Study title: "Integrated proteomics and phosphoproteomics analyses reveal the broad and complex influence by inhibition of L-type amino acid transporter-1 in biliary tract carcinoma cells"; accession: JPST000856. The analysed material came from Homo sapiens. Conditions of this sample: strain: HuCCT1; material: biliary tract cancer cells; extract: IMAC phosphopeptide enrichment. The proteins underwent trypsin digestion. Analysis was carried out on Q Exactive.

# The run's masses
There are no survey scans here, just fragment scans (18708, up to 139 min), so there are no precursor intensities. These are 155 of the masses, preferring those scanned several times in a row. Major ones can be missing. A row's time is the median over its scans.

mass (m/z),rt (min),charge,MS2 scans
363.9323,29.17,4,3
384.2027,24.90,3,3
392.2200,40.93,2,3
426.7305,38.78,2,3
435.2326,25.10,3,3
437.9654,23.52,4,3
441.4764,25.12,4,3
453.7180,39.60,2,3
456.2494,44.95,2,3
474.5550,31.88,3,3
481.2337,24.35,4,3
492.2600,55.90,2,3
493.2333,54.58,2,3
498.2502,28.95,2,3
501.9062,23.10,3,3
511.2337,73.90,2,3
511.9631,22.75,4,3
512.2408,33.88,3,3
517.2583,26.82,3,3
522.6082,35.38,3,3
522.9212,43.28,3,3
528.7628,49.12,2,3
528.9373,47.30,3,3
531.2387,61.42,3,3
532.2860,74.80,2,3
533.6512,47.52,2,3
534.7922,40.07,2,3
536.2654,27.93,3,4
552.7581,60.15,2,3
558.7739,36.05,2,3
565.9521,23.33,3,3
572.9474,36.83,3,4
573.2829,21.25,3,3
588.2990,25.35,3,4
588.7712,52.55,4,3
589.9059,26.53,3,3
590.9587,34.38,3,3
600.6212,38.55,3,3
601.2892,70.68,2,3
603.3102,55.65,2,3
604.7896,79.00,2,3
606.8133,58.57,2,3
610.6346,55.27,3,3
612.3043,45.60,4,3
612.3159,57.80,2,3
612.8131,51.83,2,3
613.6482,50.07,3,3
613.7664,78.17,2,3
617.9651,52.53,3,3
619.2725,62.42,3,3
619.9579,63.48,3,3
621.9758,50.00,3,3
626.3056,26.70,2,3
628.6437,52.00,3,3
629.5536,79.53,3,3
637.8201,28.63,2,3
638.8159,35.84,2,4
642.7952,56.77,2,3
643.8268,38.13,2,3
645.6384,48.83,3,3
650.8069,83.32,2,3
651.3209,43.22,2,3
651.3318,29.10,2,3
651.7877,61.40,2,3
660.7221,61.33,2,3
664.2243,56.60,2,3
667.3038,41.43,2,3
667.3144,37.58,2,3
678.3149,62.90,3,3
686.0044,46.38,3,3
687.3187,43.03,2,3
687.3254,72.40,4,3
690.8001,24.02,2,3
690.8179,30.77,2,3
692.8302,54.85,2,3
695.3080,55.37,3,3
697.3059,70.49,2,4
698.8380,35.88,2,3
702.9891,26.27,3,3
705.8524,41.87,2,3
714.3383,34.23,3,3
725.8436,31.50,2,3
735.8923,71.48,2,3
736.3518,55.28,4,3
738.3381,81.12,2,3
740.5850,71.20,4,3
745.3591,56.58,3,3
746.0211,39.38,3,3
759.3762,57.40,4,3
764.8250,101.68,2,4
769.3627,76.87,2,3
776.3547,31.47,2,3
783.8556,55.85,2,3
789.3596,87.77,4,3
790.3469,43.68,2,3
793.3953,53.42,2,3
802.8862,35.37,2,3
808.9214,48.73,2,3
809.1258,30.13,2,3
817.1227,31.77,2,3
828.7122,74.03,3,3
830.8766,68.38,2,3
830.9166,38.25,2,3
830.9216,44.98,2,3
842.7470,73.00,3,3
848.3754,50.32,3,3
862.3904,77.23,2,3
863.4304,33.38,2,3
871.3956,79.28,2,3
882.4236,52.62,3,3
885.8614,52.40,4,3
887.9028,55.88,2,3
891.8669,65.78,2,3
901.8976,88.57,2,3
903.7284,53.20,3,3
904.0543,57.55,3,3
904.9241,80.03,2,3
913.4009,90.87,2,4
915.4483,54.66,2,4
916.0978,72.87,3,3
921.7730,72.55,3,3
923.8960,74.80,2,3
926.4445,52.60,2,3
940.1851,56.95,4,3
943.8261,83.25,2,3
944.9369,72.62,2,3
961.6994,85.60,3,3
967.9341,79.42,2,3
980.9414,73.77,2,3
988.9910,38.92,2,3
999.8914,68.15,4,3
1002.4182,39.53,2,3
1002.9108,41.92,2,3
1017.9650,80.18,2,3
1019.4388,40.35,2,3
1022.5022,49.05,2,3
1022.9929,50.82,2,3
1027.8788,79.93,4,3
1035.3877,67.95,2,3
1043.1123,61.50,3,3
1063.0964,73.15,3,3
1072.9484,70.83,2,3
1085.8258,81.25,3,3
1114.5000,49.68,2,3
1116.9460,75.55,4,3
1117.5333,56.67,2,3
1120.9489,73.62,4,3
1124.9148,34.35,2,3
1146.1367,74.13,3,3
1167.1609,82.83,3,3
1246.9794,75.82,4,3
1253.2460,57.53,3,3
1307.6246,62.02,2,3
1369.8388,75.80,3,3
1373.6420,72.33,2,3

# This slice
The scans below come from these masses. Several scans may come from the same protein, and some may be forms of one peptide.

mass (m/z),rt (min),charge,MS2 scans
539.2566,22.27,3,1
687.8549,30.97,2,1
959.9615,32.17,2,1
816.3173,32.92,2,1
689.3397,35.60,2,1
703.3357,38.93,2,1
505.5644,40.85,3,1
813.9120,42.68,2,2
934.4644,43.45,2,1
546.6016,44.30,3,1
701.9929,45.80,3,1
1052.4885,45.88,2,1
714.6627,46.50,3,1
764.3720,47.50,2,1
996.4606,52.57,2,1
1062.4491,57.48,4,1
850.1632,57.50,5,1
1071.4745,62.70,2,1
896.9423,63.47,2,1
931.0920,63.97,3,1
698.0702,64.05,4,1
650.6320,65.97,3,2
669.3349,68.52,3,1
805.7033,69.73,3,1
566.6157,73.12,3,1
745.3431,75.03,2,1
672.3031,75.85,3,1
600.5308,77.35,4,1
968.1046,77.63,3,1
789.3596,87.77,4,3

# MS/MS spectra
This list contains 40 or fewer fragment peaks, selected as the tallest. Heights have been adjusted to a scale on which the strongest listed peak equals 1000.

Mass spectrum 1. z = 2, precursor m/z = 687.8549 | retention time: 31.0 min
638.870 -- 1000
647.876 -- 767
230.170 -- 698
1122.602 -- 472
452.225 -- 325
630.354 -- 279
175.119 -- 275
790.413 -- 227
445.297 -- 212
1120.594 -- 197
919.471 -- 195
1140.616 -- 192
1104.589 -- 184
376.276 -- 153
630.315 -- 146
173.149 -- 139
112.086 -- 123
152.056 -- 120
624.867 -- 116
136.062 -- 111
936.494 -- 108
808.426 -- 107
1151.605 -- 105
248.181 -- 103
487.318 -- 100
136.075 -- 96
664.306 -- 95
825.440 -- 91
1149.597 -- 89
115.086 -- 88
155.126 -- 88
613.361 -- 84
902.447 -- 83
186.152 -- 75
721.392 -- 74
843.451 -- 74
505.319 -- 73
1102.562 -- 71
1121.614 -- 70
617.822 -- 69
Proposed sequence: (tmt)-TRS(ph)ESEK(tmt)
Confidence in the match: favoured
Competing matches: (tmt)-T(ph)RSESEK(tmt) (outside chance); (tmt)-TRSES(ph)EK(tmt) (outside chance)
Protein: Coiled-coil domain-containing protein 141 (CCDC141, Q6ZP82) (or a close relative)
Peak labels (best match): y1 at 376.276 | y2 at 505.319 | y4 at 721.392 | b2 at 487.318 | y5-H3PO4 at 790.413 | p-H3PO4²⁺ at 638.870 | R-NH3 immonium at 112.086 | whole tag at 230.170

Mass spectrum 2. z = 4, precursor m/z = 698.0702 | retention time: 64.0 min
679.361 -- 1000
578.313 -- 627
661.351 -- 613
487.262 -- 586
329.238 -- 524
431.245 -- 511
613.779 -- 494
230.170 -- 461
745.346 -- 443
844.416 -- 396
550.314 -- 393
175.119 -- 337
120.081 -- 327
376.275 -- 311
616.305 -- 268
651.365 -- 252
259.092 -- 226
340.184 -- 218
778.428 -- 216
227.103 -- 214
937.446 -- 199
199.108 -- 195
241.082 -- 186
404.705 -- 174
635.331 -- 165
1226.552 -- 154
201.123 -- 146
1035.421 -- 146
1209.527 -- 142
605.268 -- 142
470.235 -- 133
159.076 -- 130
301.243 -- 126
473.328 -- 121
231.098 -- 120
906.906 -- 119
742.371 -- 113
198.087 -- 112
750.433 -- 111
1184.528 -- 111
Proposed sequence: (tmt)-GSGFTVTGGTEELPEEEGGGGS(ph)GGRR
Confidence in the match: probable
Protein: Mediator of RNA polymerase II transcription subunit 12 (MED12, Q93074)
Peak labels: y1 at 175.119 | b3 at 431.245 | b4 at 578.313 | b5 at 679.361 | b6 at 778.428 | y9-H3PO4 at 742.371 | y13-H3PO4 at 1226.552 | y13-H3PO4²⁺ at 613.779 | y19-H3PO4²⁺ at 906.906 | b5-H2O at 661.351 | a5 at 651.365 | a6 at 750.433 | internal-TG at 159.076 | internal-PE-CO at 199.108 | internal-TV at 201.123 | internal-PE at 227.103 | internal-TE at 231.098 | internal-EE-H2O at 241.082 | internal-EE at 259.092 | internal-ELP at 340.184 | F immonium at 120.081 | whole tag at 230.170

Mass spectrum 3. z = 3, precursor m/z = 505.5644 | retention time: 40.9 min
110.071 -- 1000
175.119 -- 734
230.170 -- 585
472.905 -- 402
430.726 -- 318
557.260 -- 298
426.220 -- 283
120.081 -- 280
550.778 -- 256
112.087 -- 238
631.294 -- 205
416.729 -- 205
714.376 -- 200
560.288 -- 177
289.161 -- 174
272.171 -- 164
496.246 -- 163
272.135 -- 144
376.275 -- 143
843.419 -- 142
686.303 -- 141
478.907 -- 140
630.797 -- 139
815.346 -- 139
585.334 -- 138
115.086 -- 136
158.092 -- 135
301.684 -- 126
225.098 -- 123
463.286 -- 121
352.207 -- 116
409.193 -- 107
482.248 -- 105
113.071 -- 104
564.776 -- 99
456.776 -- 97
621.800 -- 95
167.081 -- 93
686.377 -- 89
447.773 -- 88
Proposed sequence: (tmt)-FS(ph)REEMHNR
Confidence in the match: secure
Protein: Raftlin (RFTN1, Q14699)
Peak labels: y1 at 175.119 | y2 at 289.161 | y3 at 426.220 | y4 at 557.260 | y5 at 686.303 | y6 at 815.346 | y1-NH3 at 158.092 | y2-NH3 at 272.135 | y3-NH3 at 409.193 | b3-H3PO4²⁺ at 301.684 | b5-H3PO4²⁺ at 430.726 | b6-H3PO4²⁺ at 496.246 | b7-H3PO4²⁺ at 564.776 | b8-H3PO4²⁺ at 621.800 | p-H3PO4³⁺ at 472.905 | H immonium at 110.071 | R-NH3 immonium at 112.087 | F immonium at 120.081 | whole tag at 230.170

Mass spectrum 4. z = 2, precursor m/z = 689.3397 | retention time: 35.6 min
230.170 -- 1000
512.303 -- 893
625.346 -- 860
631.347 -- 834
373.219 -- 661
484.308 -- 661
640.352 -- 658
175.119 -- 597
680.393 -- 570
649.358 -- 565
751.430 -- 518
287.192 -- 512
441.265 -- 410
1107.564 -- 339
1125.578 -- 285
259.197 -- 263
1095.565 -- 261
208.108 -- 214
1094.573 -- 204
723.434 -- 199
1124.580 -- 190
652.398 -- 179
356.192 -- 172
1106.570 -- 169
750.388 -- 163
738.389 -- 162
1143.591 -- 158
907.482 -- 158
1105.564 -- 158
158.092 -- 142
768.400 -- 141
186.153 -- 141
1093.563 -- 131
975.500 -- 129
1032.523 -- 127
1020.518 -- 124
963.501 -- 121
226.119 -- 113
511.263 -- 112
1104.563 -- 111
Proposed sequence: (tmt)-GPGAPAASS(ph)PTR
Confidence in the match: probable
Protein: Beta/gamma crystallin domain-containing protein 2 (CRYBG2, Q8N1P7)
Peak labels: y1 at 175.119 | y3 at 373.219 | b1 at 287.192 | b3 at 441.265 | b4 at 512.303 | b6 at 680.393 | b7 at 751.430 | y1-NH3 at 158.092 | y3-NH3 at 356.192 | y8-H3PO4 at 768.400 | b9-H3PO4 at 907.482 | a1 at 259.197 | a4 at 484.308 | a6 at 652.398 | a7 at 723.434 | p-H3PO4²⁺ at 640.352 | internal-PGA at 226.119 | whole tag at 230.170

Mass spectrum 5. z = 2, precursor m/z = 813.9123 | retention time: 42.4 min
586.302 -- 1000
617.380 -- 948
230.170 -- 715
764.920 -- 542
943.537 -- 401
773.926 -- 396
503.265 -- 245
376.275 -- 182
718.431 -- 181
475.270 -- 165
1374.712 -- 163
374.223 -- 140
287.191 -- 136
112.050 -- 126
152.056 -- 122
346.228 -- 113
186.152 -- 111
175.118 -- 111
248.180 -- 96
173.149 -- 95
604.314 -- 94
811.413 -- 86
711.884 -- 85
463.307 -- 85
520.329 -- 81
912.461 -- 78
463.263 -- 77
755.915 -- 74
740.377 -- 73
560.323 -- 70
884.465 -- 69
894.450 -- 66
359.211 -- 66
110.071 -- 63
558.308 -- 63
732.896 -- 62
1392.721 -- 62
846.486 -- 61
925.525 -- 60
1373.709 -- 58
Proposed sequence: (tmt)-GSET(ph)PGATPGSK(tmt)
Confidence in the match: secure
Protein: Splicing factor 3B subunit 1 (SF3B1, O75533)
Peak labels: y1 at 376.275 | y2 at 463.307 | y3 at 520.329 | y4 at 617.380 | y5 at 718.431 | y7 at 846.486 | y8 at 943.537 | b1 at 287.191 | b2 at 374.223 | b3 at 503.265 | y8-H2O at 925.525 | y8-H2O²⁺ at 463.263 | b4-H3PO4 at 586.302 | b6-H3PO4 at 740.377 | b7-H3PO4 at 811.413 | b8-H3PO4 at 912.461 | a2 at 346.228 | a3 at 475.270 | p-H3PO4²⁺ at 764.920 | whole tag at 230.170

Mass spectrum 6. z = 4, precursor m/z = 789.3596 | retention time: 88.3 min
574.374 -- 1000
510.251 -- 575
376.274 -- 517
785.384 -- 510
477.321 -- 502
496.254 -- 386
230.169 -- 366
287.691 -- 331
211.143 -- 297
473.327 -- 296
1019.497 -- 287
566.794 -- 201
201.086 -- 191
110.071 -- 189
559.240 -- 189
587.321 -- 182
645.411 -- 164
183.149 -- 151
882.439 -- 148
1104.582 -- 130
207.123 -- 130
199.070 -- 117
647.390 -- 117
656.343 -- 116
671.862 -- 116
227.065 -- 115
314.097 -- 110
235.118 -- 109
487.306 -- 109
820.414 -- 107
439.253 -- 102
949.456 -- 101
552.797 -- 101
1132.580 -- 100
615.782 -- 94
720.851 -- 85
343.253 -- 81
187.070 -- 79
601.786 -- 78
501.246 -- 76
Proposed sequence: (tmt)-IEDS(ph)EPHIPLIDDT(ph)DAEDDAPTK(tmt)
Confidence in the match: secure
Protein: Plasma membrane calcium-transporting ATPase 1 (ATP2B1, P20020)
Peak labels: y1 at 376.274 | y2 at 477.321 | y3 at 574.374 | y3²⁺ at 287.691 | y4 at 645.411 | b1 at 343.253 | b3 at 587.321 | b7²⁺ at 559.240 | b8²⁺ at 615.782 | b10²⁺ at 720.851 | b4-H3PO4 at 656.343 | b5-H3PO4 at 785.384 | b6-H3PO4 at 882.439 | b7-H3PO4 at 1019.497 | b7-H3PO4²⁺ at 510.251 | b8-H3PO4 at 1132.580 | b8-H3PO4²⁺ at 566.794 | b10-H3PO4²⁺ at 671.862 | internal-IP-CO at 183.149 | internal-DA at 187.070 | internal-AE at 201.086 | internal-PH-CO at 207.123 | internal-IP at 211.143 | internal-PH at 235.118 | internal-PLID at 439.253 | H immonium at 110.071 | whole tag at 230.169

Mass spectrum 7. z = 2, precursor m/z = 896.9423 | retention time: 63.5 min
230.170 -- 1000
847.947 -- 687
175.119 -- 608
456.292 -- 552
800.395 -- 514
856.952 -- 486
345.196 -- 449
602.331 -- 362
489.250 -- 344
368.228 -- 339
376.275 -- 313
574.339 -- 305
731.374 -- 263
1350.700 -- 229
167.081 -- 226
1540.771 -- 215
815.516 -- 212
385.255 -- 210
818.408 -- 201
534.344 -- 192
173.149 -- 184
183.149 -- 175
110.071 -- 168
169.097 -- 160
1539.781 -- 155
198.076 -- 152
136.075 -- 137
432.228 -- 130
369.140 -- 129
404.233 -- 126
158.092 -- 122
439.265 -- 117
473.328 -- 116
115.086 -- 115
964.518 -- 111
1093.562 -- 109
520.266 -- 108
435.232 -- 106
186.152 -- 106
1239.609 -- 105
Proposed sequence: (tmt)-DSGLES(ph)PAAAEAPLR
Confidence in the match: secure
Protein: Ubiquitin carboxyl-terminal hydrolase MINDY-2 (MINDY2, Q8NBR6)
Peak labels: y1 at 175.119 | y3 at 385.255 | y4 at 456.292 | b1 at 345.196 | b2 at 432.228 | b3 at 489.250 | b4 at 602.331 | b5 at 731.374 | y1-NH3 at 158.092 | y3-NH3 at 368.228 | y4-NH3 at 439.265 | y10-H3PO4 at 964.518 | y11-H3PO4 at 1093.562 | y14-H3PO4 at 1350.700 | b6-H3PO4 at 800.395 | b11-H3PO4 at 1239.609 | a2 at 404.233 | a4 at 574.339 | p-H3PO4²⁺ at 847.947 | internal-PA at 169.097 | whole tag at 230.170

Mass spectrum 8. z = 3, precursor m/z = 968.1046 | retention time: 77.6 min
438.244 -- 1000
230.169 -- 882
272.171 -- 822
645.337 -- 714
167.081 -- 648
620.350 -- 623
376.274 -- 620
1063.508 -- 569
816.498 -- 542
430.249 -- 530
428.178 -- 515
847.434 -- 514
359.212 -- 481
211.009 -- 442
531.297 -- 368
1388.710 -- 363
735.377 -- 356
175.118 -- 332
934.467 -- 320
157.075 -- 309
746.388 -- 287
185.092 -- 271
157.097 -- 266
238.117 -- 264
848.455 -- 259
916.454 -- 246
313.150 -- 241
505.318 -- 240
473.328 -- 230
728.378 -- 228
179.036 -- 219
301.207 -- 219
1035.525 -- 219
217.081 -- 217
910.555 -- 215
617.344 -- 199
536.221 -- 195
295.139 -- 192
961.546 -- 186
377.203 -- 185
Proposed sequence: (tmt)-EATNTTSEPSAPSQDLLDLS(ph)PS(ph)PR
Confidence in the match: probable
Protein: TOM1-like protein 1 (TOM1L1, O75674)
Peak labels: y1 at 175.118 | y2 at 272.171 | y4 at 536.221 | b1 at 359.212 | b2 at 430.249 | b3 at 531.297 | b4 at 645.337 | b5 at 746.388 | b6 at 847.434 | b7 at 934.467 | b8 at 1063.508 | y4-H3PO4 at 438.244 | b5-H2O at 728.378 | b7-H2O at 916.454 | a4 at 617.344 | internal-PS-CO at 157.097 | internal-PS-H2O at 167.081 | internal-PS at 185.092 | internal-SE at 217.081 | internal-PSQ-H2O at 295.139 | internal-PSQ at 313.150 | internal-PSQD at 428.178 | whole tag at 230.169

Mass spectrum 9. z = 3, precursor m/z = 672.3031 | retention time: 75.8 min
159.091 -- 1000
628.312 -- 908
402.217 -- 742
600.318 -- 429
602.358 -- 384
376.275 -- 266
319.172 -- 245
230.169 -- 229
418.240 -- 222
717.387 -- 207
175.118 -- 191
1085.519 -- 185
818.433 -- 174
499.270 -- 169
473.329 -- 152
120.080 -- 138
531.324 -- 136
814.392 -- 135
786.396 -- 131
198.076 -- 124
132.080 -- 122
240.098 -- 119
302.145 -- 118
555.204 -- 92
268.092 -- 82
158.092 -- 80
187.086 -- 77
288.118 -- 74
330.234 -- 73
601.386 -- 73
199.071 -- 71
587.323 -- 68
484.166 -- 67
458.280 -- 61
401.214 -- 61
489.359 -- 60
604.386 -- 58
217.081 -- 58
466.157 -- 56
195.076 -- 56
Proposed sequence: (tmt)-GDPEWSS(ph)ETDALVGSR
Confidence in the match: uncertain
Competing matches: (tmt)-GDPEWS(ph)SETDALVGSR (uncertain)
Protein: Transmembrane protein 179B (TMEM179B, Q7Z7N9)
Peak labels (best match): y1 at 175.118 | y3 at 319.172 | y4 at 418.240 | y5 at 531.324 | y6 at 602.358 | y7 at 717.387 | y8 at 818.433 | b2 at 402.217 | b3 at 499.270 | b4 at 628.312 | b5 at 814.392 | y1-NH3 at 158.092 | y3-NH3 at 302.145 | y4-NH3 at 401.214 | a4 at 600.318 | a5 at 786.396 | internal-TD-H2O at 199.071 | internal-TD at 217.081 | internal-TDA at 288.118 | W immonium at 159.091 | whole tag at 230.169

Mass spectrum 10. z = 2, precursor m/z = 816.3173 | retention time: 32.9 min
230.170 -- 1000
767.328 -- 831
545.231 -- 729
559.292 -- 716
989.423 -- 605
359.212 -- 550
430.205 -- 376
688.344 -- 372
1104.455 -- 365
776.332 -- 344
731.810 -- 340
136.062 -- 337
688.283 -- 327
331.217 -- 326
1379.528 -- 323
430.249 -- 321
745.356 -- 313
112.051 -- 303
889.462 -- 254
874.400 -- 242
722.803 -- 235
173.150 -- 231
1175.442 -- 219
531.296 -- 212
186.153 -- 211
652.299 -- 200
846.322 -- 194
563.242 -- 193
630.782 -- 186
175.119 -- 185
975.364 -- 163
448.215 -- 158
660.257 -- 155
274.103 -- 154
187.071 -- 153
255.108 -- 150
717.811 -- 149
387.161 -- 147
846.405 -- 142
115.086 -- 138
Proposed sequence: (tmt)-EAEEGEDDRDS(ph)A
Confidence in the match: secure
Protein: Heterogeneous nuclear ribonucleoproteins C1/C2 (HNRNPC, P07910)
Peak labels: b1 at 359.212 | b2 at 430.249 | b3 at 559.292 | b5 at 745.356 | b6 at 874.400 | b7 at 989.423 | b8 at 1104.455 | b9²⁺ at 630.782 | y3-H3PO4 at 274.103 | y4-H3PO4 at 430.205 | y5-H3PO4 at 545.231 | y6-H3PO4 at 660.257 | y8-H3PO4 at 846.322 | y9-H3PO4 at 975.364 | y11-H3PO4 at 1175.442 | b11-H3PO4²⁺ at 722.803 | a1 at 331.217 | a3 at 531.296 | a6 at 846.405 | p-H3PO4²⁺ at 767.328 | internal-EG at 187.071 | internal-DDR at 387.161 | whole tag at 230.170

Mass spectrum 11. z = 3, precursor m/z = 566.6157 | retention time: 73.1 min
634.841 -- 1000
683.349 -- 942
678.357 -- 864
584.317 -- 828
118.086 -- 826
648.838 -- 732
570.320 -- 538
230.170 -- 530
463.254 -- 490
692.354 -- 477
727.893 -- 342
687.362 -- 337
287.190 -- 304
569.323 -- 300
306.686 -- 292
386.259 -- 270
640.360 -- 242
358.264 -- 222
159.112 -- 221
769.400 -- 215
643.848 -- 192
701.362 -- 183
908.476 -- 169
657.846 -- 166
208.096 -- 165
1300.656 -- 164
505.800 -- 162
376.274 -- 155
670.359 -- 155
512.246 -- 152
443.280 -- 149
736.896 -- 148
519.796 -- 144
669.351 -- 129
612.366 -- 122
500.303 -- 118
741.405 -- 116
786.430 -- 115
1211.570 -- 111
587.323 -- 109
Proposed sequence: (tmt)-GVGGS(ph)AERLEESVV
Confidence in the match: secure
Protein: Leucine-rich repeat and fibronectin type-III domain-containing protein 4 (LRFN4, Q6PJG9)
Peak labels: y1 at 118.086 | b1 at 287.190 | b2 at 386.259 | b3 at 443.280 | b4 at 500.303 | b8²⁺ at 512.246 | b5-H3PO4 at 569.323 | b6-H3PO4 at 640.360 | b7-H3PO4 at 769.400 | b8-H3PO4²⁺ at 463.254 | b9-H3PO4²⁺ at 519.796 | b10-H3PO4²⁺ at 584.317 | b11-H3PO4²⁺ at 648.838 | b12-H3PO4²⁺ at 692.354 | a2 at 358.264 | whole tag at 230.170

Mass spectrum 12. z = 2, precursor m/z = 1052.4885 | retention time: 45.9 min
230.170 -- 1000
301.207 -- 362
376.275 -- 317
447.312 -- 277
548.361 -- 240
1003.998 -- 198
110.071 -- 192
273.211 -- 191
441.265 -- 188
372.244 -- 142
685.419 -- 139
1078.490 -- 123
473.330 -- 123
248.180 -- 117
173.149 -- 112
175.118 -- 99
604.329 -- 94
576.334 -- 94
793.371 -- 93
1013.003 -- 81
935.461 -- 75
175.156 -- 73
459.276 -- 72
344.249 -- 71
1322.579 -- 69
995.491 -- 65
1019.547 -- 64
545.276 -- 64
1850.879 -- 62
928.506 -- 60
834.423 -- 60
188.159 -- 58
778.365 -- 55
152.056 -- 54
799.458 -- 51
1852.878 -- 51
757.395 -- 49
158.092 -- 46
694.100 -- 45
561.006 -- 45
Proposed sequence: (tmt)-AASYT(ph)EEDENHTAK(tmt)
Confidence in the match: uncertain
Competing matches: (tmt)-AAS(ph)YTEEDENHTAK(tmt) (outside chance)
Protein: Desmoglein-2 (DSG2, Q14126)
Peak labels (best match): y1 at 376.275 | y2 at 447.312 | y3 at 548.361 | y4 at 685.419 | y5 at 799.458 | y6 at 928.506 | b1 at 301.207 | b2 at 372.244 | b3 at 459.276 | b3-H2O at 441.265 | b4-H2O at 604.329 | b6-H3PO4 at 834.423 | b8-H3PO4 at 1078.490 | a1 at 273.211 | a2 at 344.249 | H immonium at 110.071 | whole tag at 230.170

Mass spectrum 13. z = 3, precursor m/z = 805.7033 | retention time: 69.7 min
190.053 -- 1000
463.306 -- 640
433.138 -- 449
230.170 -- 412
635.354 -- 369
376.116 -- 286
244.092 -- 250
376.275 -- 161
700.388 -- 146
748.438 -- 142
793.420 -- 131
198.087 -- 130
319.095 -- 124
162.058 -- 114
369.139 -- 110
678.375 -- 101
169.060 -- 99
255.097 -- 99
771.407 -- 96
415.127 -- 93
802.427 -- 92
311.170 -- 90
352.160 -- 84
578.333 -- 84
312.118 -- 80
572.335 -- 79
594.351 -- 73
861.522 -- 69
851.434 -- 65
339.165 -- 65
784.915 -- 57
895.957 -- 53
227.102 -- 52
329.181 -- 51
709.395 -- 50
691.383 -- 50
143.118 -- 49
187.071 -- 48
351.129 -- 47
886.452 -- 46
Proposed sequence: (ac)-M(ox)EGGLADGEPDRTS(ph)LLGDSK(tmt)
Confidence in the match: uncertain
Competing matches: (ac)-M(ox)EGGLADGEPDRT(ph)SLLGDSK(tmt) (uncertain)
Protein: Oxysterol-binding protein-related protein 8 (OSBPL8, Q9BZF1)
Peak labels (best match): y1 at 376.275 | y2 at 463.306 | y3 at 578.333 | y4 at 635.354 | y5 at 748.438 | y6 at 861.522 | b1 at 190.053 | b2 at 319.095 | b3 at 376.116 | b4 at 433.138 | y9-H3PO4²⁺ at 594.351 | y11-H3PO4²⁺ at 700.388 | y13-H3PO4²⁺ at 793.420 | y15-H3PO4²⁺ at 886.452 | b2-CH4SO at 255.097 | b3-CH4SO at 312.118 | b4-CH4SO at 369.139 | b4-H2O at 415.127 | a1 at 162.058 | internal-EG-H2O at 169.060 | internal-EG at 187.071 | internal-EP at 227.102 | internal-EGG at 244.092 | whole tag at 230.170

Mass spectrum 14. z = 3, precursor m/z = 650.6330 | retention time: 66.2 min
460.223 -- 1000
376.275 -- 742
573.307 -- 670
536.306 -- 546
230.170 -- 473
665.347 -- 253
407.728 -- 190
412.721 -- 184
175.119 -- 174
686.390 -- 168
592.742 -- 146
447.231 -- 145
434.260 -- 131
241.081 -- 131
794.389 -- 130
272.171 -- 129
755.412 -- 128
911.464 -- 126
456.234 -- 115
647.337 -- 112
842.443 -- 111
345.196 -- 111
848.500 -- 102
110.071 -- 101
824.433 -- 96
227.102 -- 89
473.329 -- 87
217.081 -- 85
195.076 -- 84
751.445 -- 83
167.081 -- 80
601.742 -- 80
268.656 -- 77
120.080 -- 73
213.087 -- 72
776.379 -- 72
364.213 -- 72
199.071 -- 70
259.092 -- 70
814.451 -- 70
Proposed sequence: (tmt)-DDLLS(ph)SSEEEC(cam)K(tmt)
Confidence in the match: favoured
Competing matches: (tmt)-DDLLSS(ph)SEEEC(cam)K(tmt) (outside chance); (tmt)-DDLLSSS(ph)EEEC(cam)K(tmt) (outside chance)
Protein: Emerin (EMD, P50402)
Peak labels (best match): y1 at 376.275 | y2 at 536.306 | y2²⁺ at 268.656 | y3 at 665.347 | y4 at 794.389 | b1 at 345.196 | b2 at 460.223 | b3 at 573.307 | b4 at 686.390 | y3-H2O at 647.337 | y4-H2O at 776.379 | b5-H3PO4 at 755.412 | b6-H3PO4 at 842.443 | internal-SE-H2O at 199.071 | internal-SE at 217.081 | internal-EE-H2O at 241.081 | internal-EE at 259.092 | whole tag at 230.170

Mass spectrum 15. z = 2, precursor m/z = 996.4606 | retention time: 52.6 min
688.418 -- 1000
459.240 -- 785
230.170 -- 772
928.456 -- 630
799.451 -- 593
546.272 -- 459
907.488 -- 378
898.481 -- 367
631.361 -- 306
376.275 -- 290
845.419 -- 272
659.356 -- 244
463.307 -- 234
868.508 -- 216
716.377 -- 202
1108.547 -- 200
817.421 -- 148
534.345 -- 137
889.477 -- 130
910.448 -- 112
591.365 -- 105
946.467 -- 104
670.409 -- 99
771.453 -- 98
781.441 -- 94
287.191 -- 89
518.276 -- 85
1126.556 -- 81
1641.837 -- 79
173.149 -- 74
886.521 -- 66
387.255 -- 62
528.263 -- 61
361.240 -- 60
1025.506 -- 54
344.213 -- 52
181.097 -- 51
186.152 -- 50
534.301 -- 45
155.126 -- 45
Proposed sequence: (tmt)-GGDSIGET(ph)PT(ph)PGASK(tmt)
Confidence in the match: secure
Protein: Splicing factor 3B subunit 1 (SF3B1, O75533)
Peak labels: y1 at 376.275 | y2 at 463.307 | y3 at 534.345 | y4 at 591.365 | y5 at 688.418 | b1 at 287.191 | b2 at 344.213 | b3 at 459.240 | b4 at 546.272 | b5 at 659.356 | b6 at 716.377 | b7 at 845.419 | y5-H2O at 670.409 | y6-H3PO4 at 771.453 | y7-H3PO4 at 868.508 | b4-H2O at 528.263 | b8-H3PO4 at 928.456 | b9-H3PO4 at 1025.506 | a4 at 518.276 | a5 at 631.361 | a7 at 817.421 | whole tag at 230.170

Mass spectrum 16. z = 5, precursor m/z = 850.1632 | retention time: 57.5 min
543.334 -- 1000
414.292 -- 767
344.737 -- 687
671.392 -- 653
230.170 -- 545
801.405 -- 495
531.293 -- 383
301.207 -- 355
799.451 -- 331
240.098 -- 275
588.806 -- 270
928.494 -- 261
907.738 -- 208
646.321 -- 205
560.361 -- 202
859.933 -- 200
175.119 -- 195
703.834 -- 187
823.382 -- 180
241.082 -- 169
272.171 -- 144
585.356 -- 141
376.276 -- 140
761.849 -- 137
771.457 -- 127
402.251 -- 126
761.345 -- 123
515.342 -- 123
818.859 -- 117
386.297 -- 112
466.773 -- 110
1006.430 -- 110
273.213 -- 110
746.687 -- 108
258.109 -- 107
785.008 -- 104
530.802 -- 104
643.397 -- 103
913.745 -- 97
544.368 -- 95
Proposed sequence: (tmt)-ALEQQEAES(ph)DS(ph)SDTEEK(tmt)DDDDDDEEDVGK(tmt)R
Confidence in the match: outside chance
Competing matches: (tmt)-ALEQQEAES(ph)DSS(ph)DTEEK(tmt)DDDDDDEEDVGK(tmt)R (outside chance); (tmt)-ALEQQEAESDS(ph)S(ph)DTEEK(tmt)DDDDDDEEDVGK(tmt)R (outside chance); (tmt)-ALEQQEAES(ph)DSSDT(ph)EEK(tmt)DDDDDDEEDVGK(tmt)R (outside chance)
Protein: Protein MAK16 homolog (MAK16, Q9BXY0), if the peptide is right
Peak labels (best match): y1 at 175.119 | y4²⁺ at 344.737 | y5²⁺ at 402.251 | y6²⁺ at 466.773 | y7²⁺ at 531.293 | y8²⁺ at 588.806 | y9²⁺ at 646.321 | y10²⁺ at 703.834 | y11²⁺ at 761.345 | y12²⁺ at 818.859 | y15³⁺ at 746.687 | y17³⁺ at 823.382 | b1 at 301.207 | b2 at 414.292 | b3 at 543.334 | b4 at 671.392 | b5 at 799.451 | b6 at 928.494 | a1 at 273.213 | a2 at 386.297 | a3 at 515.342 | a4 at 643.397 | a5 at 771.457 | internal-EQ-H2O at 240.098 | internal-EQ at 258.109 | whole tag at 230.170 | y11²⁺ 13C at 761.849

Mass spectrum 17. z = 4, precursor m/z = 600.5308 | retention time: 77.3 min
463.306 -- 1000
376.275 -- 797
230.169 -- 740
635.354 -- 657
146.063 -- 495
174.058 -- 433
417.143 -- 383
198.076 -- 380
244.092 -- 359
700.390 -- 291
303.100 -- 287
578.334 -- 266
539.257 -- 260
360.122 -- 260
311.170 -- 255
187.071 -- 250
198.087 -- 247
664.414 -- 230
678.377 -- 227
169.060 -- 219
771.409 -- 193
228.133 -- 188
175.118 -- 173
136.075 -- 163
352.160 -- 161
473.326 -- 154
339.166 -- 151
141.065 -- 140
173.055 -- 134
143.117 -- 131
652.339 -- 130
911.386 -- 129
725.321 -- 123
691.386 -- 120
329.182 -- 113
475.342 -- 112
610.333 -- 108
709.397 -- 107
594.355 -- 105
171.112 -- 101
Proposed sequence: (ac)-MEGGLADGEPDRTS(ph)LLGDSK(tmt)
Confidence in the match: uncertain
Competing matches: (ac)-MEGGLADGEPDRT(ph)SLLGDSK(tmt) (uncertain)
Protein: Oxysterol-binding protein-related protein 8 (OSBPL8, Q9BZF1)
Peak labels (best match): y1 at 376.275 | y2 at 463.306 | y3 at 578.334 | y4 at 635.354 | b1 at 174.058 | b2 at 303.100 | b3 at 360.122 | b4 at 417.143 | b17²⁺ at 911.386 | y9-H3PO4²⁺ at 594.355 | y11-H3PO4²⁺ at 700.390 | a1 at 146.063 | internal-GL-CO at 143.117 | internal-EG-H2O at 169.060 | internal-GL at 171.112 | internal-DG at 173.055 | internal-EG at 187.071 | internal-GGL at 228.133 | internal-EGG at 244.092 | whole tag at 230.169

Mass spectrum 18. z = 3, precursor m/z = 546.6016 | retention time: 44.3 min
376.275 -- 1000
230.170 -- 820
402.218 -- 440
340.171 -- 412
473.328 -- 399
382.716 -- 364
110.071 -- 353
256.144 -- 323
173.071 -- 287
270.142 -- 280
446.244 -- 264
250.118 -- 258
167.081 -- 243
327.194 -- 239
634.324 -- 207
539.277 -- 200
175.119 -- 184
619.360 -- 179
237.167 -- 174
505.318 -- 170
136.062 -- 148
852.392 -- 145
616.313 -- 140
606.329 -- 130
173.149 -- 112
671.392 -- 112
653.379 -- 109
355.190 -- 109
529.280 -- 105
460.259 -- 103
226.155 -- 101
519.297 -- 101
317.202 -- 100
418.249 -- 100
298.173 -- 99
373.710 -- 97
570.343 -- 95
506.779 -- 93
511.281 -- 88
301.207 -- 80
Proposed sequence: (tmt)-GDHAS(ph)LENEK(tmt)
Confidence in the match: secure
Protein: Raftlin (RFTN1, Q14699)
Peak labels: y1 at 376.275 | y2 at 505.318 | y3 at 619.360 | b2 at 402.218 | b3 at 539.277 | b3²⁺ at 270.142 | b5-H3PO4²⁺ at 340.171 | a3 at 511.281 | H immonium at 110.071 | whole tag at 230.170

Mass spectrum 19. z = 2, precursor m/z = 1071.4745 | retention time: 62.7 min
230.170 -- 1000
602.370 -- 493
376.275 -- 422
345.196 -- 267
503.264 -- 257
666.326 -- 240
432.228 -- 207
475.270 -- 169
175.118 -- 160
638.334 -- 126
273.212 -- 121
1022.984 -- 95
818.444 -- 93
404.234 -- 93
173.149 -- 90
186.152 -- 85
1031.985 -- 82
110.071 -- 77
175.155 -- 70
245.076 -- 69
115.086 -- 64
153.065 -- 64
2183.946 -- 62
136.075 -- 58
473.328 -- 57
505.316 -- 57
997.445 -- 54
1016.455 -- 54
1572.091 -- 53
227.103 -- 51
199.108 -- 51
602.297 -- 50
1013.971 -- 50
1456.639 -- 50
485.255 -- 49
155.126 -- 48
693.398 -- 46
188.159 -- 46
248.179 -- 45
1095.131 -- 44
Proposed sequence: (tmt)-DSAYFS(ph)DNDSEPEK(tmt)
Confidence in the match: secure
Protein: Serine/threonine-protein kinase LMTK2 (LMTK2, Q8IWU2)
Peak labels: y1 at 376.275 | y2 at 505.316 | y3 at 602.370 | y5 at 818.444 | b1 at 345.196 | b2 at 432.228 | b3 at 503.264 | b4 at 666.326 | b3-H2O at 485.255 | b7-H3PO4 at 997.445 | a2 at 404.234 | a3 at 475.270 | a4 at 638.334 | internal-EP-CO at 199.108 | internal-EP at 227.103 | Y immonium at 136.075 | whole tag at 230.170

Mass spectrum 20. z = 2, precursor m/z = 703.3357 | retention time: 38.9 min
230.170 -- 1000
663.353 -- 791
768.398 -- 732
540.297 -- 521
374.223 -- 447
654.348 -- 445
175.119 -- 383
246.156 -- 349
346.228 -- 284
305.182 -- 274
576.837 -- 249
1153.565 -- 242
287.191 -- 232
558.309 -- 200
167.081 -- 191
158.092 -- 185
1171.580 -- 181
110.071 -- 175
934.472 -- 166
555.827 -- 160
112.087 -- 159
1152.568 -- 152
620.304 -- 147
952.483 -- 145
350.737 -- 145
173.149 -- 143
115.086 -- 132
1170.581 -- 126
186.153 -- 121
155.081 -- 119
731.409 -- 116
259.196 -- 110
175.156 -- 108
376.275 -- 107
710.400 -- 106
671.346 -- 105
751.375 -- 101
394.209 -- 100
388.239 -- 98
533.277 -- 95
Proposed sequence: (tmt)-GSPS(ph)PPQAEAR
Confidence in the match: secure
Protein: SH3KBP1-binding protein 1 (SHKBP1, Q8TBC3)
Peak labels: y1 at 175.119 | y2 at 246.156 | y6 at 671.346 | y7 at 768.398 | b1 at 287.191 | b2 at 374.223 | y1-NH3 at 158.092 | y7-NH3 at 751.375 | y9-H3PO4 at 934.472 | b4-H3PO4 at 540.297 | a1 at 259.196 | a2 at 346.228 | p-H3PO4²⁺ at 654.348 | internal-PPQA at 394.209 | R-NH3 immonium at 112.087 | whole tag at 230.170

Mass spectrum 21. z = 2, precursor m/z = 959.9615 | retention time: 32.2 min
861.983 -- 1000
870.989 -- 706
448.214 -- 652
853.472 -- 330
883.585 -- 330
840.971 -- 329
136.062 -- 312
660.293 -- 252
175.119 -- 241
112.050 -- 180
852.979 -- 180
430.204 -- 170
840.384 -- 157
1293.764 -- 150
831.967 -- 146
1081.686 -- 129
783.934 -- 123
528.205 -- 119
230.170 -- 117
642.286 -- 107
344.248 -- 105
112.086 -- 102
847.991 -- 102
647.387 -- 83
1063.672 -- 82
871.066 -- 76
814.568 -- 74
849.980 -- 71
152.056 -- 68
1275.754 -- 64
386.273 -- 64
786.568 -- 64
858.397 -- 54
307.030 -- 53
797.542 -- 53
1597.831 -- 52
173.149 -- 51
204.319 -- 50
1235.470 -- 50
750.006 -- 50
Proposed sequence: (tmt)-RAK(tmt)S(ph)PTPDGS(ph)ER
Confidence in the match: favoured
Competing matches: (tmt)-RAK(tmt)S(ph)PT(ph)PDGSER (outside chance)
Protein: YTH domain-containing protein 1 (YTHDC1, Q96MU7)
Peak labels (best match): y1 at 175.119 | b1 at 386.273 | b3 at 814.568 | y4-H3PO4 at 430.204 | y6-H3PO4 at 642.286 | y8-H3PO4 at 840.384 | b3-NH3 at 797.542 | b4-H3PO4 at 883.585 | b6-H3PO4 at 1081.686 | b8-H3PO4 at 1293.764 | b8-H3PO4²⁺ at 647.387 | a3 at 786.568 | R-NH3 immonium at 112.086 | whole tag at 230.170

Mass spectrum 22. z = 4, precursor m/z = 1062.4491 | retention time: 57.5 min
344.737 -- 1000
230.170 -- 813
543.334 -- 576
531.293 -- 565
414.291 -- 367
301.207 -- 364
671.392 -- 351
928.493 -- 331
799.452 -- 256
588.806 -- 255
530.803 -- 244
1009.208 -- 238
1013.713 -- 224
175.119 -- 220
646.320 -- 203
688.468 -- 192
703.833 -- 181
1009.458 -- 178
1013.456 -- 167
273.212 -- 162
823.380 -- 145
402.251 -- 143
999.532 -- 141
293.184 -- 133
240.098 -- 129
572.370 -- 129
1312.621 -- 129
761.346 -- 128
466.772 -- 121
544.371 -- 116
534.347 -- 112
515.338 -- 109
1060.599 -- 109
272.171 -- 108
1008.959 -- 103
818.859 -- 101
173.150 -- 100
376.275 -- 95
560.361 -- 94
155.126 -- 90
Proposed sequence: (tmt)-ALEQQEAES(ph)DSS(ph)DTEEK(tmt)DDDDDDEEDVGK(tmt)R
Confidence in the match: outside chance
Competing matches: (tmt)-ALEQQEAES(ph)DS(ph)SDTEEK(tmt)DDDDDDEEDVGK(tmt)R (outside chance); (tmt)-ALEQQEAES(ph)DSSDT(ph)EEK(tmt)DDDDDDEEDVGK(tmt)R (outside chance); (tmt)-ALEQQEAESDS(ph)S(ph)DTEEK(tmt)DDDDDDEEDVGK(tmt)R (outside chance)
Protein: Protein MAK16 homolog (MAK16, Q9BXY0), if the peptide is right
Peak labels (best match): y1 at 175.119 | y4 at 688.468 | y4²⁺ at 344.737 | y5²⁺ at 402.251 | y6²⁺ at 466.772 | y7²⁺ at 531.293 | y8²⁺ at 588.806 | y9²⁺ at 646.320 | y10²⁺ at 703.833 | y11²⁺ at 761.346 | y12²⁺ at 818.859 | y17³⁺ at 823.380 | b1 at 301.207 | b2 at 414.291 | b3 at 543.334 | b4 at 671.392 | b5 at 799.452 | b6 at 928.493 | b7 at 999.532 | y3-NH3 at 572.370 | b10-H3PO4 at 1312.621 | a1 at 273.212 | a3 at 515.338 | whole tag at 230.170

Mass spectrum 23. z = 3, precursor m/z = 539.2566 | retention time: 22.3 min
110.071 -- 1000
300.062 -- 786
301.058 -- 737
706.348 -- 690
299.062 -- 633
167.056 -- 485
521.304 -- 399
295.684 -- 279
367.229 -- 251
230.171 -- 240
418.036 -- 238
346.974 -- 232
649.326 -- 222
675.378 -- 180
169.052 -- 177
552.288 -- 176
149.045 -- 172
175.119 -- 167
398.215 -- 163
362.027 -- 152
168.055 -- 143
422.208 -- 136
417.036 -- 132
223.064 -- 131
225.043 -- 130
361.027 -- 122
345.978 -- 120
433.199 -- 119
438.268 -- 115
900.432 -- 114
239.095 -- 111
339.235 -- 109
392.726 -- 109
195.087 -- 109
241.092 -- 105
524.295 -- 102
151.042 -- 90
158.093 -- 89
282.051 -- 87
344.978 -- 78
Proposed sequence: (tmt)-HAT(ph)PGHGGATSSAR
Confidence in the match: secure
Protein: Splicing factor 3B subunit 1 (SF3B1, O75533)
Peak labels: y1 at 175.119 | y7 at 649.326 | y8 at 706.348 | y9²⁺ at 422.208 | y10 at 900.432 | b1 at 367.229 | b2 at 438.268 | y1-NH3 at 158.093 | b3-H3PO4 at 521.304 | b5-H3PO4 at 675.378 | a1 at 339.235 | H immonium at 110.071 | whole tag at 230.171

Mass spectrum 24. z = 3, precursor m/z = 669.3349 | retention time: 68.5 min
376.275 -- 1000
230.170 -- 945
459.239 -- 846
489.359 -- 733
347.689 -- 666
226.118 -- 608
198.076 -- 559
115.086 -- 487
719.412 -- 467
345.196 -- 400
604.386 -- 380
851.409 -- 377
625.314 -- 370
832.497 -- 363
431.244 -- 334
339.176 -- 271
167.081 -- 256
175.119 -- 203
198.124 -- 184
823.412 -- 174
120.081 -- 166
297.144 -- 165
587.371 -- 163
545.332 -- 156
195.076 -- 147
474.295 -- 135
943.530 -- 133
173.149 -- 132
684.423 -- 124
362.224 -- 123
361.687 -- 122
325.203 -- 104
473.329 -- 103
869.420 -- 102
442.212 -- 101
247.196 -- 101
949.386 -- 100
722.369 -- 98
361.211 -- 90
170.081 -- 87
Proposed sequence: (tmt)-DNPS(ph)PEPQLDDIK(tmt)
Confidence in the match: secure
Protein: ELL-associated factor 1 (EAF1, Q96JC9)
Peak labels: y1 at 376.275 | y2 at 489.359 | y3 at 604.386 | y4 at 719.412 | y5 at 832.497 | b1 at 345.196 | b2 at 459.239 | b6 at 949.386 | y6-NH3 at 943.530 | b2-NH3 at 442.212 | b4-H3PO4 at 625.314 | b5-H3PO4 at 722.369 | b6-H3PO4 at 851.409 | a2 at 431.244 | internal-PQ-CO at 198.124 | internal-PQ at 226.118 | whole tag at 230.170

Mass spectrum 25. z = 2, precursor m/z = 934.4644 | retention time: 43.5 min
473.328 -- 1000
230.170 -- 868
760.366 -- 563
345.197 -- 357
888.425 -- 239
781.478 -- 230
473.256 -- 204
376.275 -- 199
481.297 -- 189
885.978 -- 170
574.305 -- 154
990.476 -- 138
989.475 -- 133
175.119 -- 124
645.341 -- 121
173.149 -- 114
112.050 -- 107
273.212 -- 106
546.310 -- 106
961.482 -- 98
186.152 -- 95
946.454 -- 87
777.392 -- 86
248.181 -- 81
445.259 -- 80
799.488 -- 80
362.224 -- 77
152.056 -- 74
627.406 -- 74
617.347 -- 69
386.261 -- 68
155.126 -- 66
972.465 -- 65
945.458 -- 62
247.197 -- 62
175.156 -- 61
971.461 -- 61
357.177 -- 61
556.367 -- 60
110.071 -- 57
Proposed sequence: (tmt)-DQTADQTPGAT(ph)PK(tmt)
Confidence in the match: secure
Protein: Splicing factor 3B subunit 1 (SF3B1, O75533)
Peak labels: y1 at 376.275 | y2 at 473.328 | b1 at 345.197 | b2 at 473.256 | b3 at 574.305 | b4 at 645.341 | b5 at 760.366 | b6 at 888.425 | b7 at 989.475 | y3-H3PO4 at 556.367 | y4-H3PO4 at 627.406 | y6-H3PO4 at 781.478 | b7-H2O at 971.461 | a2 at 445.259 | a3 at 546.310 | a4 at 617.347 | a7 at 961.482 | whole tag at 230.170 | b7-H2O 13C at 972.465 | b7 13C at 990.476

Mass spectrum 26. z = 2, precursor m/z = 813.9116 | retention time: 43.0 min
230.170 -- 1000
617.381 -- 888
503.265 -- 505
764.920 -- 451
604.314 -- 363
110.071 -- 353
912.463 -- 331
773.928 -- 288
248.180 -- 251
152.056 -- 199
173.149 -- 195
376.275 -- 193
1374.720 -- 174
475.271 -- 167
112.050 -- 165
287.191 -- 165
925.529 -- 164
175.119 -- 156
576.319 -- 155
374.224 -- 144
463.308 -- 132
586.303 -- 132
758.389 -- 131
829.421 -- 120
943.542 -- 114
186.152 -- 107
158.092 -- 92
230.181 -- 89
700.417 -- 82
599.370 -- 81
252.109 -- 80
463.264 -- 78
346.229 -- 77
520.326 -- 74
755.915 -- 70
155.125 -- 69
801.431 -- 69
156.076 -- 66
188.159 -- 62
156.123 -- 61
Same precursor as scan 5. A modification may sit on another residue here, which would move the fragments between the two sites. Recurring here: scan 5's b1, b2, b3, y1, y2, y3 and y4.
Proposed sequence: (tmt)-GSETPGAT(ph)PGSK(tmt)
Confidence in the match: secure
Protein: Splicing factor 3B subunit 1 (SF3B1, O75533)
Peak labels: y1 at 376.275 | y2 at 463.308 | y3 at 520.326 | y4 at 617.381 | b1 at 287.191 | b2 at 374.224 | b3 at 503.265 | b4 at 604.314 | b6 at 758.389 | b7 at 829.421 | y4-H2O at 599.370 | y5-H3PO4 at 700.417 | y8-H3PO4 at 925.529 | y8-H3PO4²⁺ at 463.264 | b4-H2O at 586.303 | b8-H3PO4 at 912.463 | a2 at 346.229 | a3 at 475.271 | a4 at 576.319 | a7 at 801.431 | p-H3PO4²⁺ at 764.920 | whole tag at 230.170

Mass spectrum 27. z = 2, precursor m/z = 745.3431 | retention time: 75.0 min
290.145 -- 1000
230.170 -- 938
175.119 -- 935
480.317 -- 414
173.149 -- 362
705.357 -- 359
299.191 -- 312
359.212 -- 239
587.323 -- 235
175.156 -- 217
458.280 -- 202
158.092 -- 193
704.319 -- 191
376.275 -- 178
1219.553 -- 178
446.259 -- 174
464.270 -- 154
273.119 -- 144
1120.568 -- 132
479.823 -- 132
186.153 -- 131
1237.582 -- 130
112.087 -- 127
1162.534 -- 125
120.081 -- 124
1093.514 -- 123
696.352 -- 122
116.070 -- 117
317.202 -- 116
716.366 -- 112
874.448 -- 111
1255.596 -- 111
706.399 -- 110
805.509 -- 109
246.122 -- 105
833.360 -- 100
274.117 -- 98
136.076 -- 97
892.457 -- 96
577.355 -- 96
Proposed sequence: (tmt)-S(ph)FIEGELDDR
Confidence in the match: secure
Protein: Desmoglein-2 (DSG2, Q14126)
Peak labels: y1 at 175.119 | y2 at 290.145 | y6 at 704.319 | y7 at 833.360 | y9 at 1093.514 | y1-NH3 at 158.092 | y2-NH3 at 273.119 | b2-H3PO4 at 446.259 | b6-H3PO4 at 874.448 | p-H3PO4²⁺ at 696.352 | R-NH3 immonium at 112.087 | F immonium at 120.081 | whole tag at 230.170

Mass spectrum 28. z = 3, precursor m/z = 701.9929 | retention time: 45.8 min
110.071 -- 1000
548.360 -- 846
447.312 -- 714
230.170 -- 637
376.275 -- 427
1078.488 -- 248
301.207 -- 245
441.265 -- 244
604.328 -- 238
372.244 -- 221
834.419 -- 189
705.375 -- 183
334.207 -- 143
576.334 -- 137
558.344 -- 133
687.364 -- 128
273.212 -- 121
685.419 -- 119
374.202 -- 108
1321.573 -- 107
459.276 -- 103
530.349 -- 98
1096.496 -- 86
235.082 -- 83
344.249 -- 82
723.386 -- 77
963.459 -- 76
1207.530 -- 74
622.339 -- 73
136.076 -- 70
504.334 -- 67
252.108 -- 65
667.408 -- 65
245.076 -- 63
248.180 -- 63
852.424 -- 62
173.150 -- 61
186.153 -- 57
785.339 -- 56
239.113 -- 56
Proposed sequence: (tmt)-AASYT(ph)EEDENHTAK(tmt)
Confidence in the match: probable
Competing matches: (tmt)-AAS(ph)YTEEDENHTAK(tmt) (outside chance)
Protein: Desmoglein-2 (DSG2, Q14126)
Peak labels (best match): y1 at 376.275 | y2 at 447.312 | y3 at 548.360 | y4 at 685.419 | b1 at 301.207 | b2 at 372.244 | b3 at 459.276 | b4 at 622.339 | y3-H2O at 530.349 | y4-H2O at 667.408 | y4-H2O²⁺ at 334.207 | b3-H2O at 441.265 | b4-H2O at 604.328 | b5-H3PO4 at 705.375 | b5-H2O at 785.339 | b6-H3PO4 at 834.419 | b7-H3PO4 at 963.459 | b8-H3PO4 at 1078.488 | b9-H3PO4 at 1207.530 | b10-H3PO4 at 1321.573 | a1 at 273.212 | a2 at 344.249 | internal-HT at 239.113 | internal-ED at 245.076 | internal-NH at 252.108 | H immonium at 110.071 | Y immonium at 136.076 | whole tag at 230.170

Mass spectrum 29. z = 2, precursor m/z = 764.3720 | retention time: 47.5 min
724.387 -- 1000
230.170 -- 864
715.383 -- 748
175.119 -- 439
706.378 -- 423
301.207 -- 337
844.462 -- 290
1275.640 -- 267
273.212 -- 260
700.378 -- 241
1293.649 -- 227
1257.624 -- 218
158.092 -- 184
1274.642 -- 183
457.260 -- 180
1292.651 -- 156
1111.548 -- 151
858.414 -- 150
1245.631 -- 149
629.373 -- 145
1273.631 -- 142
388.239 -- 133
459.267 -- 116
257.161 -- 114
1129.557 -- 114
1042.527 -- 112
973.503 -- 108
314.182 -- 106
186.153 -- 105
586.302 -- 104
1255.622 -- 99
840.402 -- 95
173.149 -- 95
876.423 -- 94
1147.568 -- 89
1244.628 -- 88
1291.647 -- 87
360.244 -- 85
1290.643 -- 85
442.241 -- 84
Proposed sequence: (tmt)-ASS(ph)ESQGLGAGVR
Confidence in the match: secure
Protein: Isoform 2 of Melanophilin (MLPH, Q9BV36-2) (or a close relative)
Peak labels: y1 at 175.119 | y5 at 459.267 | y7 at 629.373 | y9 at 844.462 | y10 at 973.503 | b1 at 301.207 | b2 at 388.239 | y1-NH3 at 158.092 | y2-NH3 at 257.161 | y3-NH3 at 314.182 | y5-NH3 at 442.241 | y11-H3PO4 at 1042.527 | y12-H3PO4 at 1129.557 | b3-H3PO4 at 457.260 | b4-H3PO4 at 586.302 | b7-H3PO4 at 858.414 | a1 at 273.212 | a2 at 360.244 | p-H3PO4²⁺ at 715.383 | whole tag at 230.170

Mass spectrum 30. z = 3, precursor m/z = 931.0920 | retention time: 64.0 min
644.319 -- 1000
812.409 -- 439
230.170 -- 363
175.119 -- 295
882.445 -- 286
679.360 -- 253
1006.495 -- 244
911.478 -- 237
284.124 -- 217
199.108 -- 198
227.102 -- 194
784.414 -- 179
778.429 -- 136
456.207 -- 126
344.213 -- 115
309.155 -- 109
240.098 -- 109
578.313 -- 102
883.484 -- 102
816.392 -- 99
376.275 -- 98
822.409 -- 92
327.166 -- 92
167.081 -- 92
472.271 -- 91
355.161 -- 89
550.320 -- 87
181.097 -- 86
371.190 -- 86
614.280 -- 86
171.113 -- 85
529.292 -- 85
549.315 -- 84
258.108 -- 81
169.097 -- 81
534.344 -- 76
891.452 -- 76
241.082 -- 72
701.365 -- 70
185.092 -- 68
Proposed sequence: (tmt)-GSGFTVTGGTEELPEEEGGGGS(ph)GGRR with an M+2 precursor
Confidence in the match: outside chance
Competing matches: (tmt)-GSGFTVT(ph)GGTEELPEEEGGGGSGGRR with an M+2 precursor (outside chance); (tmt)-GSGFTVTGGT(ph)EELPEEEGGGGSGGRR with an M+2 precursor (outside chance)
Protein: Mediator of RNA polymerase II transcription subunit 12 (MED12, Q93074), if the peptide is right
Peak labels (best match): y1 at 175.119 | b4 at 578.313 | b5 at 679.360 | b6 at 778.429 | a4 at 550.320 | whole tag at 230.170

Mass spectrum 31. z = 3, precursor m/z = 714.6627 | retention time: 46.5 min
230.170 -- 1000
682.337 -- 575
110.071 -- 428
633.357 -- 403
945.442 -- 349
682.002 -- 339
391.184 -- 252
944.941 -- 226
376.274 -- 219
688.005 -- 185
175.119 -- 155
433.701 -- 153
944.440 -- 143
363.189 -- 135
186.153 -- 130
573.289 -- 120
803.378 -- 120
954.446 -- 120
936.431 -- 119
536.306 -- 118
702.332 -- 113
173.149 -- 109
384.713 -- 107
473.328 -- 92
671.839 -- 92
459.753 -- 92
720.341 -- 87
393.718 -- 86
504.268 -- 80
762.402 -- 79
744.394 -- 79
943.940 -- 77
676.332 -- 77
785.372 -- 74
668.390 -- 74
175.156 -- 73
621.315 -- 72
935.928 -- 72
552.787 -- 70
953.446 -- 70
Proposed sequence: (tmt)-C(cam)LSET(ph)HGEREPC(cam)K(tmt) with an M+1 precursor
Confidence in the match: uncertain
Competing matches: (tmt)-C(cam)LS(ph)ETHGEREPC(cam)K(tmt) with an M+1 precursor (uncertain)
Protein: E3 SUMO-protein ligase CBX4 (CBX4, O00257)
Peak labels (best match): y1 at 376.274 | y2 at 536.306 | y3 at 633.357 | y4 at 762.402 | y5²⁺ at 459.753 | y7²⁺ at 552.787 | y8²⁺ at 621.315 | y4-H2O at 744.394 | H immonium at 110.071 | whole tag at 230.170

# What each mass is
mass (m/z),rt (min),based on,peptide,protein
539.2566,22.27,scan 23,(tmt)-HAT(ph)PGHGGATSSAR,SF3B1
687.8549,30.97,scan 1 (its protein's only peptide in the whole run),(tmt)-TRS(ph)ESEK(tmt) (site uncertain),CCDC141 (or a close relative) (rests on one peptide)
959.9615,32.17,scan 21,(tmt)-RAK(tmt)S(ph)PTPDGS(ph)ER (site uncertain),YTHDC1
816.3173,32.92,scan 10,(tmt)-EAEEGEDDRDS(ph)A,HNRNPC
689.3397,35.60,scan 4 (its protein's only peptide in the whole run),(tmt)-GPGAPAASS(ph)PTR,CRYBG2 (rests on one peptide)
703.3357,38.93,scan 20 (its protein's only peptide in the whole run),(tmt)-GSPS(ph)PPQAEAR,SHKBP1 (rests on one peptide)
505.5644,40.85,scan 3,(tmt)-FS(ph)REEMHNR,RFTN1
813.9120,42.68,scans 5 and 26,(tmt)-GSETPGAT(ph)PGSK(tmt),SF3B1
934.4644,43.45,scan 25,(tmt)-DQTADQTPGAT(ph)PK(tmt),SF3B1
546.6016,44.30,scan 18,(tmt)-GDHAS(ph)LENEK(tmt),RFTN1
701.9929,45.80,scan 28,(tmt)-AASYT(ph)EEDENHTAK(tmt) (site uncertain),DSG2
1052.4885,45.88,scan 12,(tmt)-AASYT(ph)EEDENHTAK(tmt) (site uncertain),DSG2
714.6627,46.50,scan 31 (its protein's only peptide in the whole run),(tmt)-C(cam)LSET(ph)HGEREPC(cam)K(tmt) with an M+1 precursor (site uncertain),CBX4 (rests on one peptide)
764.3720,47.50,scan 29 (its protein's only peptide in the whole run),(tmt)-ASS(ph)ESQGLGAGVR,MLPH (or a close relative) (rests on one peptide)
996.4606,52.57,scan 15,(tmt)-GGDSIGET(ph)PT(ph)PGASK(tmt),SF3B1
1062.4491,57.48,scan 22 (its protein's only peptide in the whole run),(tmt)-ALEQQEAES(ph)DSS(ph)DTEEK(tmt)DDDDDDEEDVGK(tmt)R (only a guess),"MAK16, if the peptide is right (rests on one peptide)"
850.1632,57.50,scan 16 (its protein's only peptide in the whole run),(tmt)-ALEQQEAES(ph)DS(ph)SDTEEK(tmt)DDDDDDEEDVGK(tmt)R (only a guess),"MAK16, if the peptide is right (rests on one peptide)"
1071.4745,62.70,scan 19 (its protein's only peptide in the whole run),(tmt)-DSAYFS(ph)DNDSEPEK(tmt),LMTK2 (rests on one peptide)
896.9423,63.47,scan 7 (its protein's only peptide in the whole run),(tmt)-DSGLES(ph)PAAAEAPLR,MINDY2 (rests on one peptide)
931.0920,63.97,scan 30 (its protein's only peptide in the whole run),(tmt)-GSGFTVTGGTEELPEEEGGGGS(ph)GGRR with an M+2 precursor (only a guess),"MED12, if the peptide is right (rests on one peptide)"
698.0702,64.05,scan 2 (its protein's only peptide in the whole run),(tmt)-GSGFTVTGGTEELPEEEGGGGS(ph)GGRR,MED12 (rests on one peptide)
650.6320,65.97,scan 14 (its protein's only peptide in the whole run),(tmt)-DDLLS(ph)SSEEEC(cam)K(tmt) (site uncertain),EMD (rests on one peptide)
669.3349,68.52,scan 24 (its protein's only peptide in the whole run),(tmt)-DNPS(ph)PEPQLDDIK(tmt),EAF1 (rests on one peptide)
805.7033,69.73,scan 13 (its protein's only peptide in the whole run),(ac)-M(ox)EGGLADGEPDRTS(ph)LLGDSK(tmt) (site uncertain),OSBPL8 (rests on one peptide)
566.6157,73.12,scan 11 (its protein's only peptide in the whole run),(tmt)-GVGGS(ph)AERLEESVV,LRFN4 (rests on one peptide)
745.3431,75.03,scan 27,(tmt)-S(ph)FIEGELDDR,DSG2
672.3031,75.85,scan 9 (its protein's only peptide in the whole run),(tmt)-GDPEWSS(ph)ETDALVGSR (site uncertain),TMEM179B (rests on one peptide)
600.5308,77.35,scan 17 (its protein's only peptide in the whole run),(ac)-MEGGLADGEPDRTS(ph)LLGDSK(tmt) (site uncertain),OSBPL8 (rests on one peptide)
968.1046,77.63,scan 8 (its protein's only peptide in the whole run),(tmt)-EATNTTSEPSAPSQDLLDLS(ph)PS(ph)PR,TOM1L1 (rests on one peptide)
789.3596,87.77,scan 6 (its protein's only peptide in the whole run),(tmt)-IEDS(ph)EPHIPLIDDT(ph)DAEDDAPTK(tmt),ATP2B1 (rests on one peptide)

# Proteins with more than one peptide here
- Scans 3 and 18: 2 peptides of Raftlin (RFTN1, Q14699). These scans cover residues 195-204 and 449-457 of its 578 residues.
- Scans 5, 15, 23, 25 and 26: 4 peptides of Splicing factor 3B subunit 1 (SF3B1, O75533). These scans cover residues 201-213, 241-252, 276-289 and 319-333 of its 1304 residues.
- Scans 12, 27 and 28: 2 peptides of Desmoglein-2 (DSG2, Q14126). These scans cover residues 780-793 and 815-824 of its 1118 residues.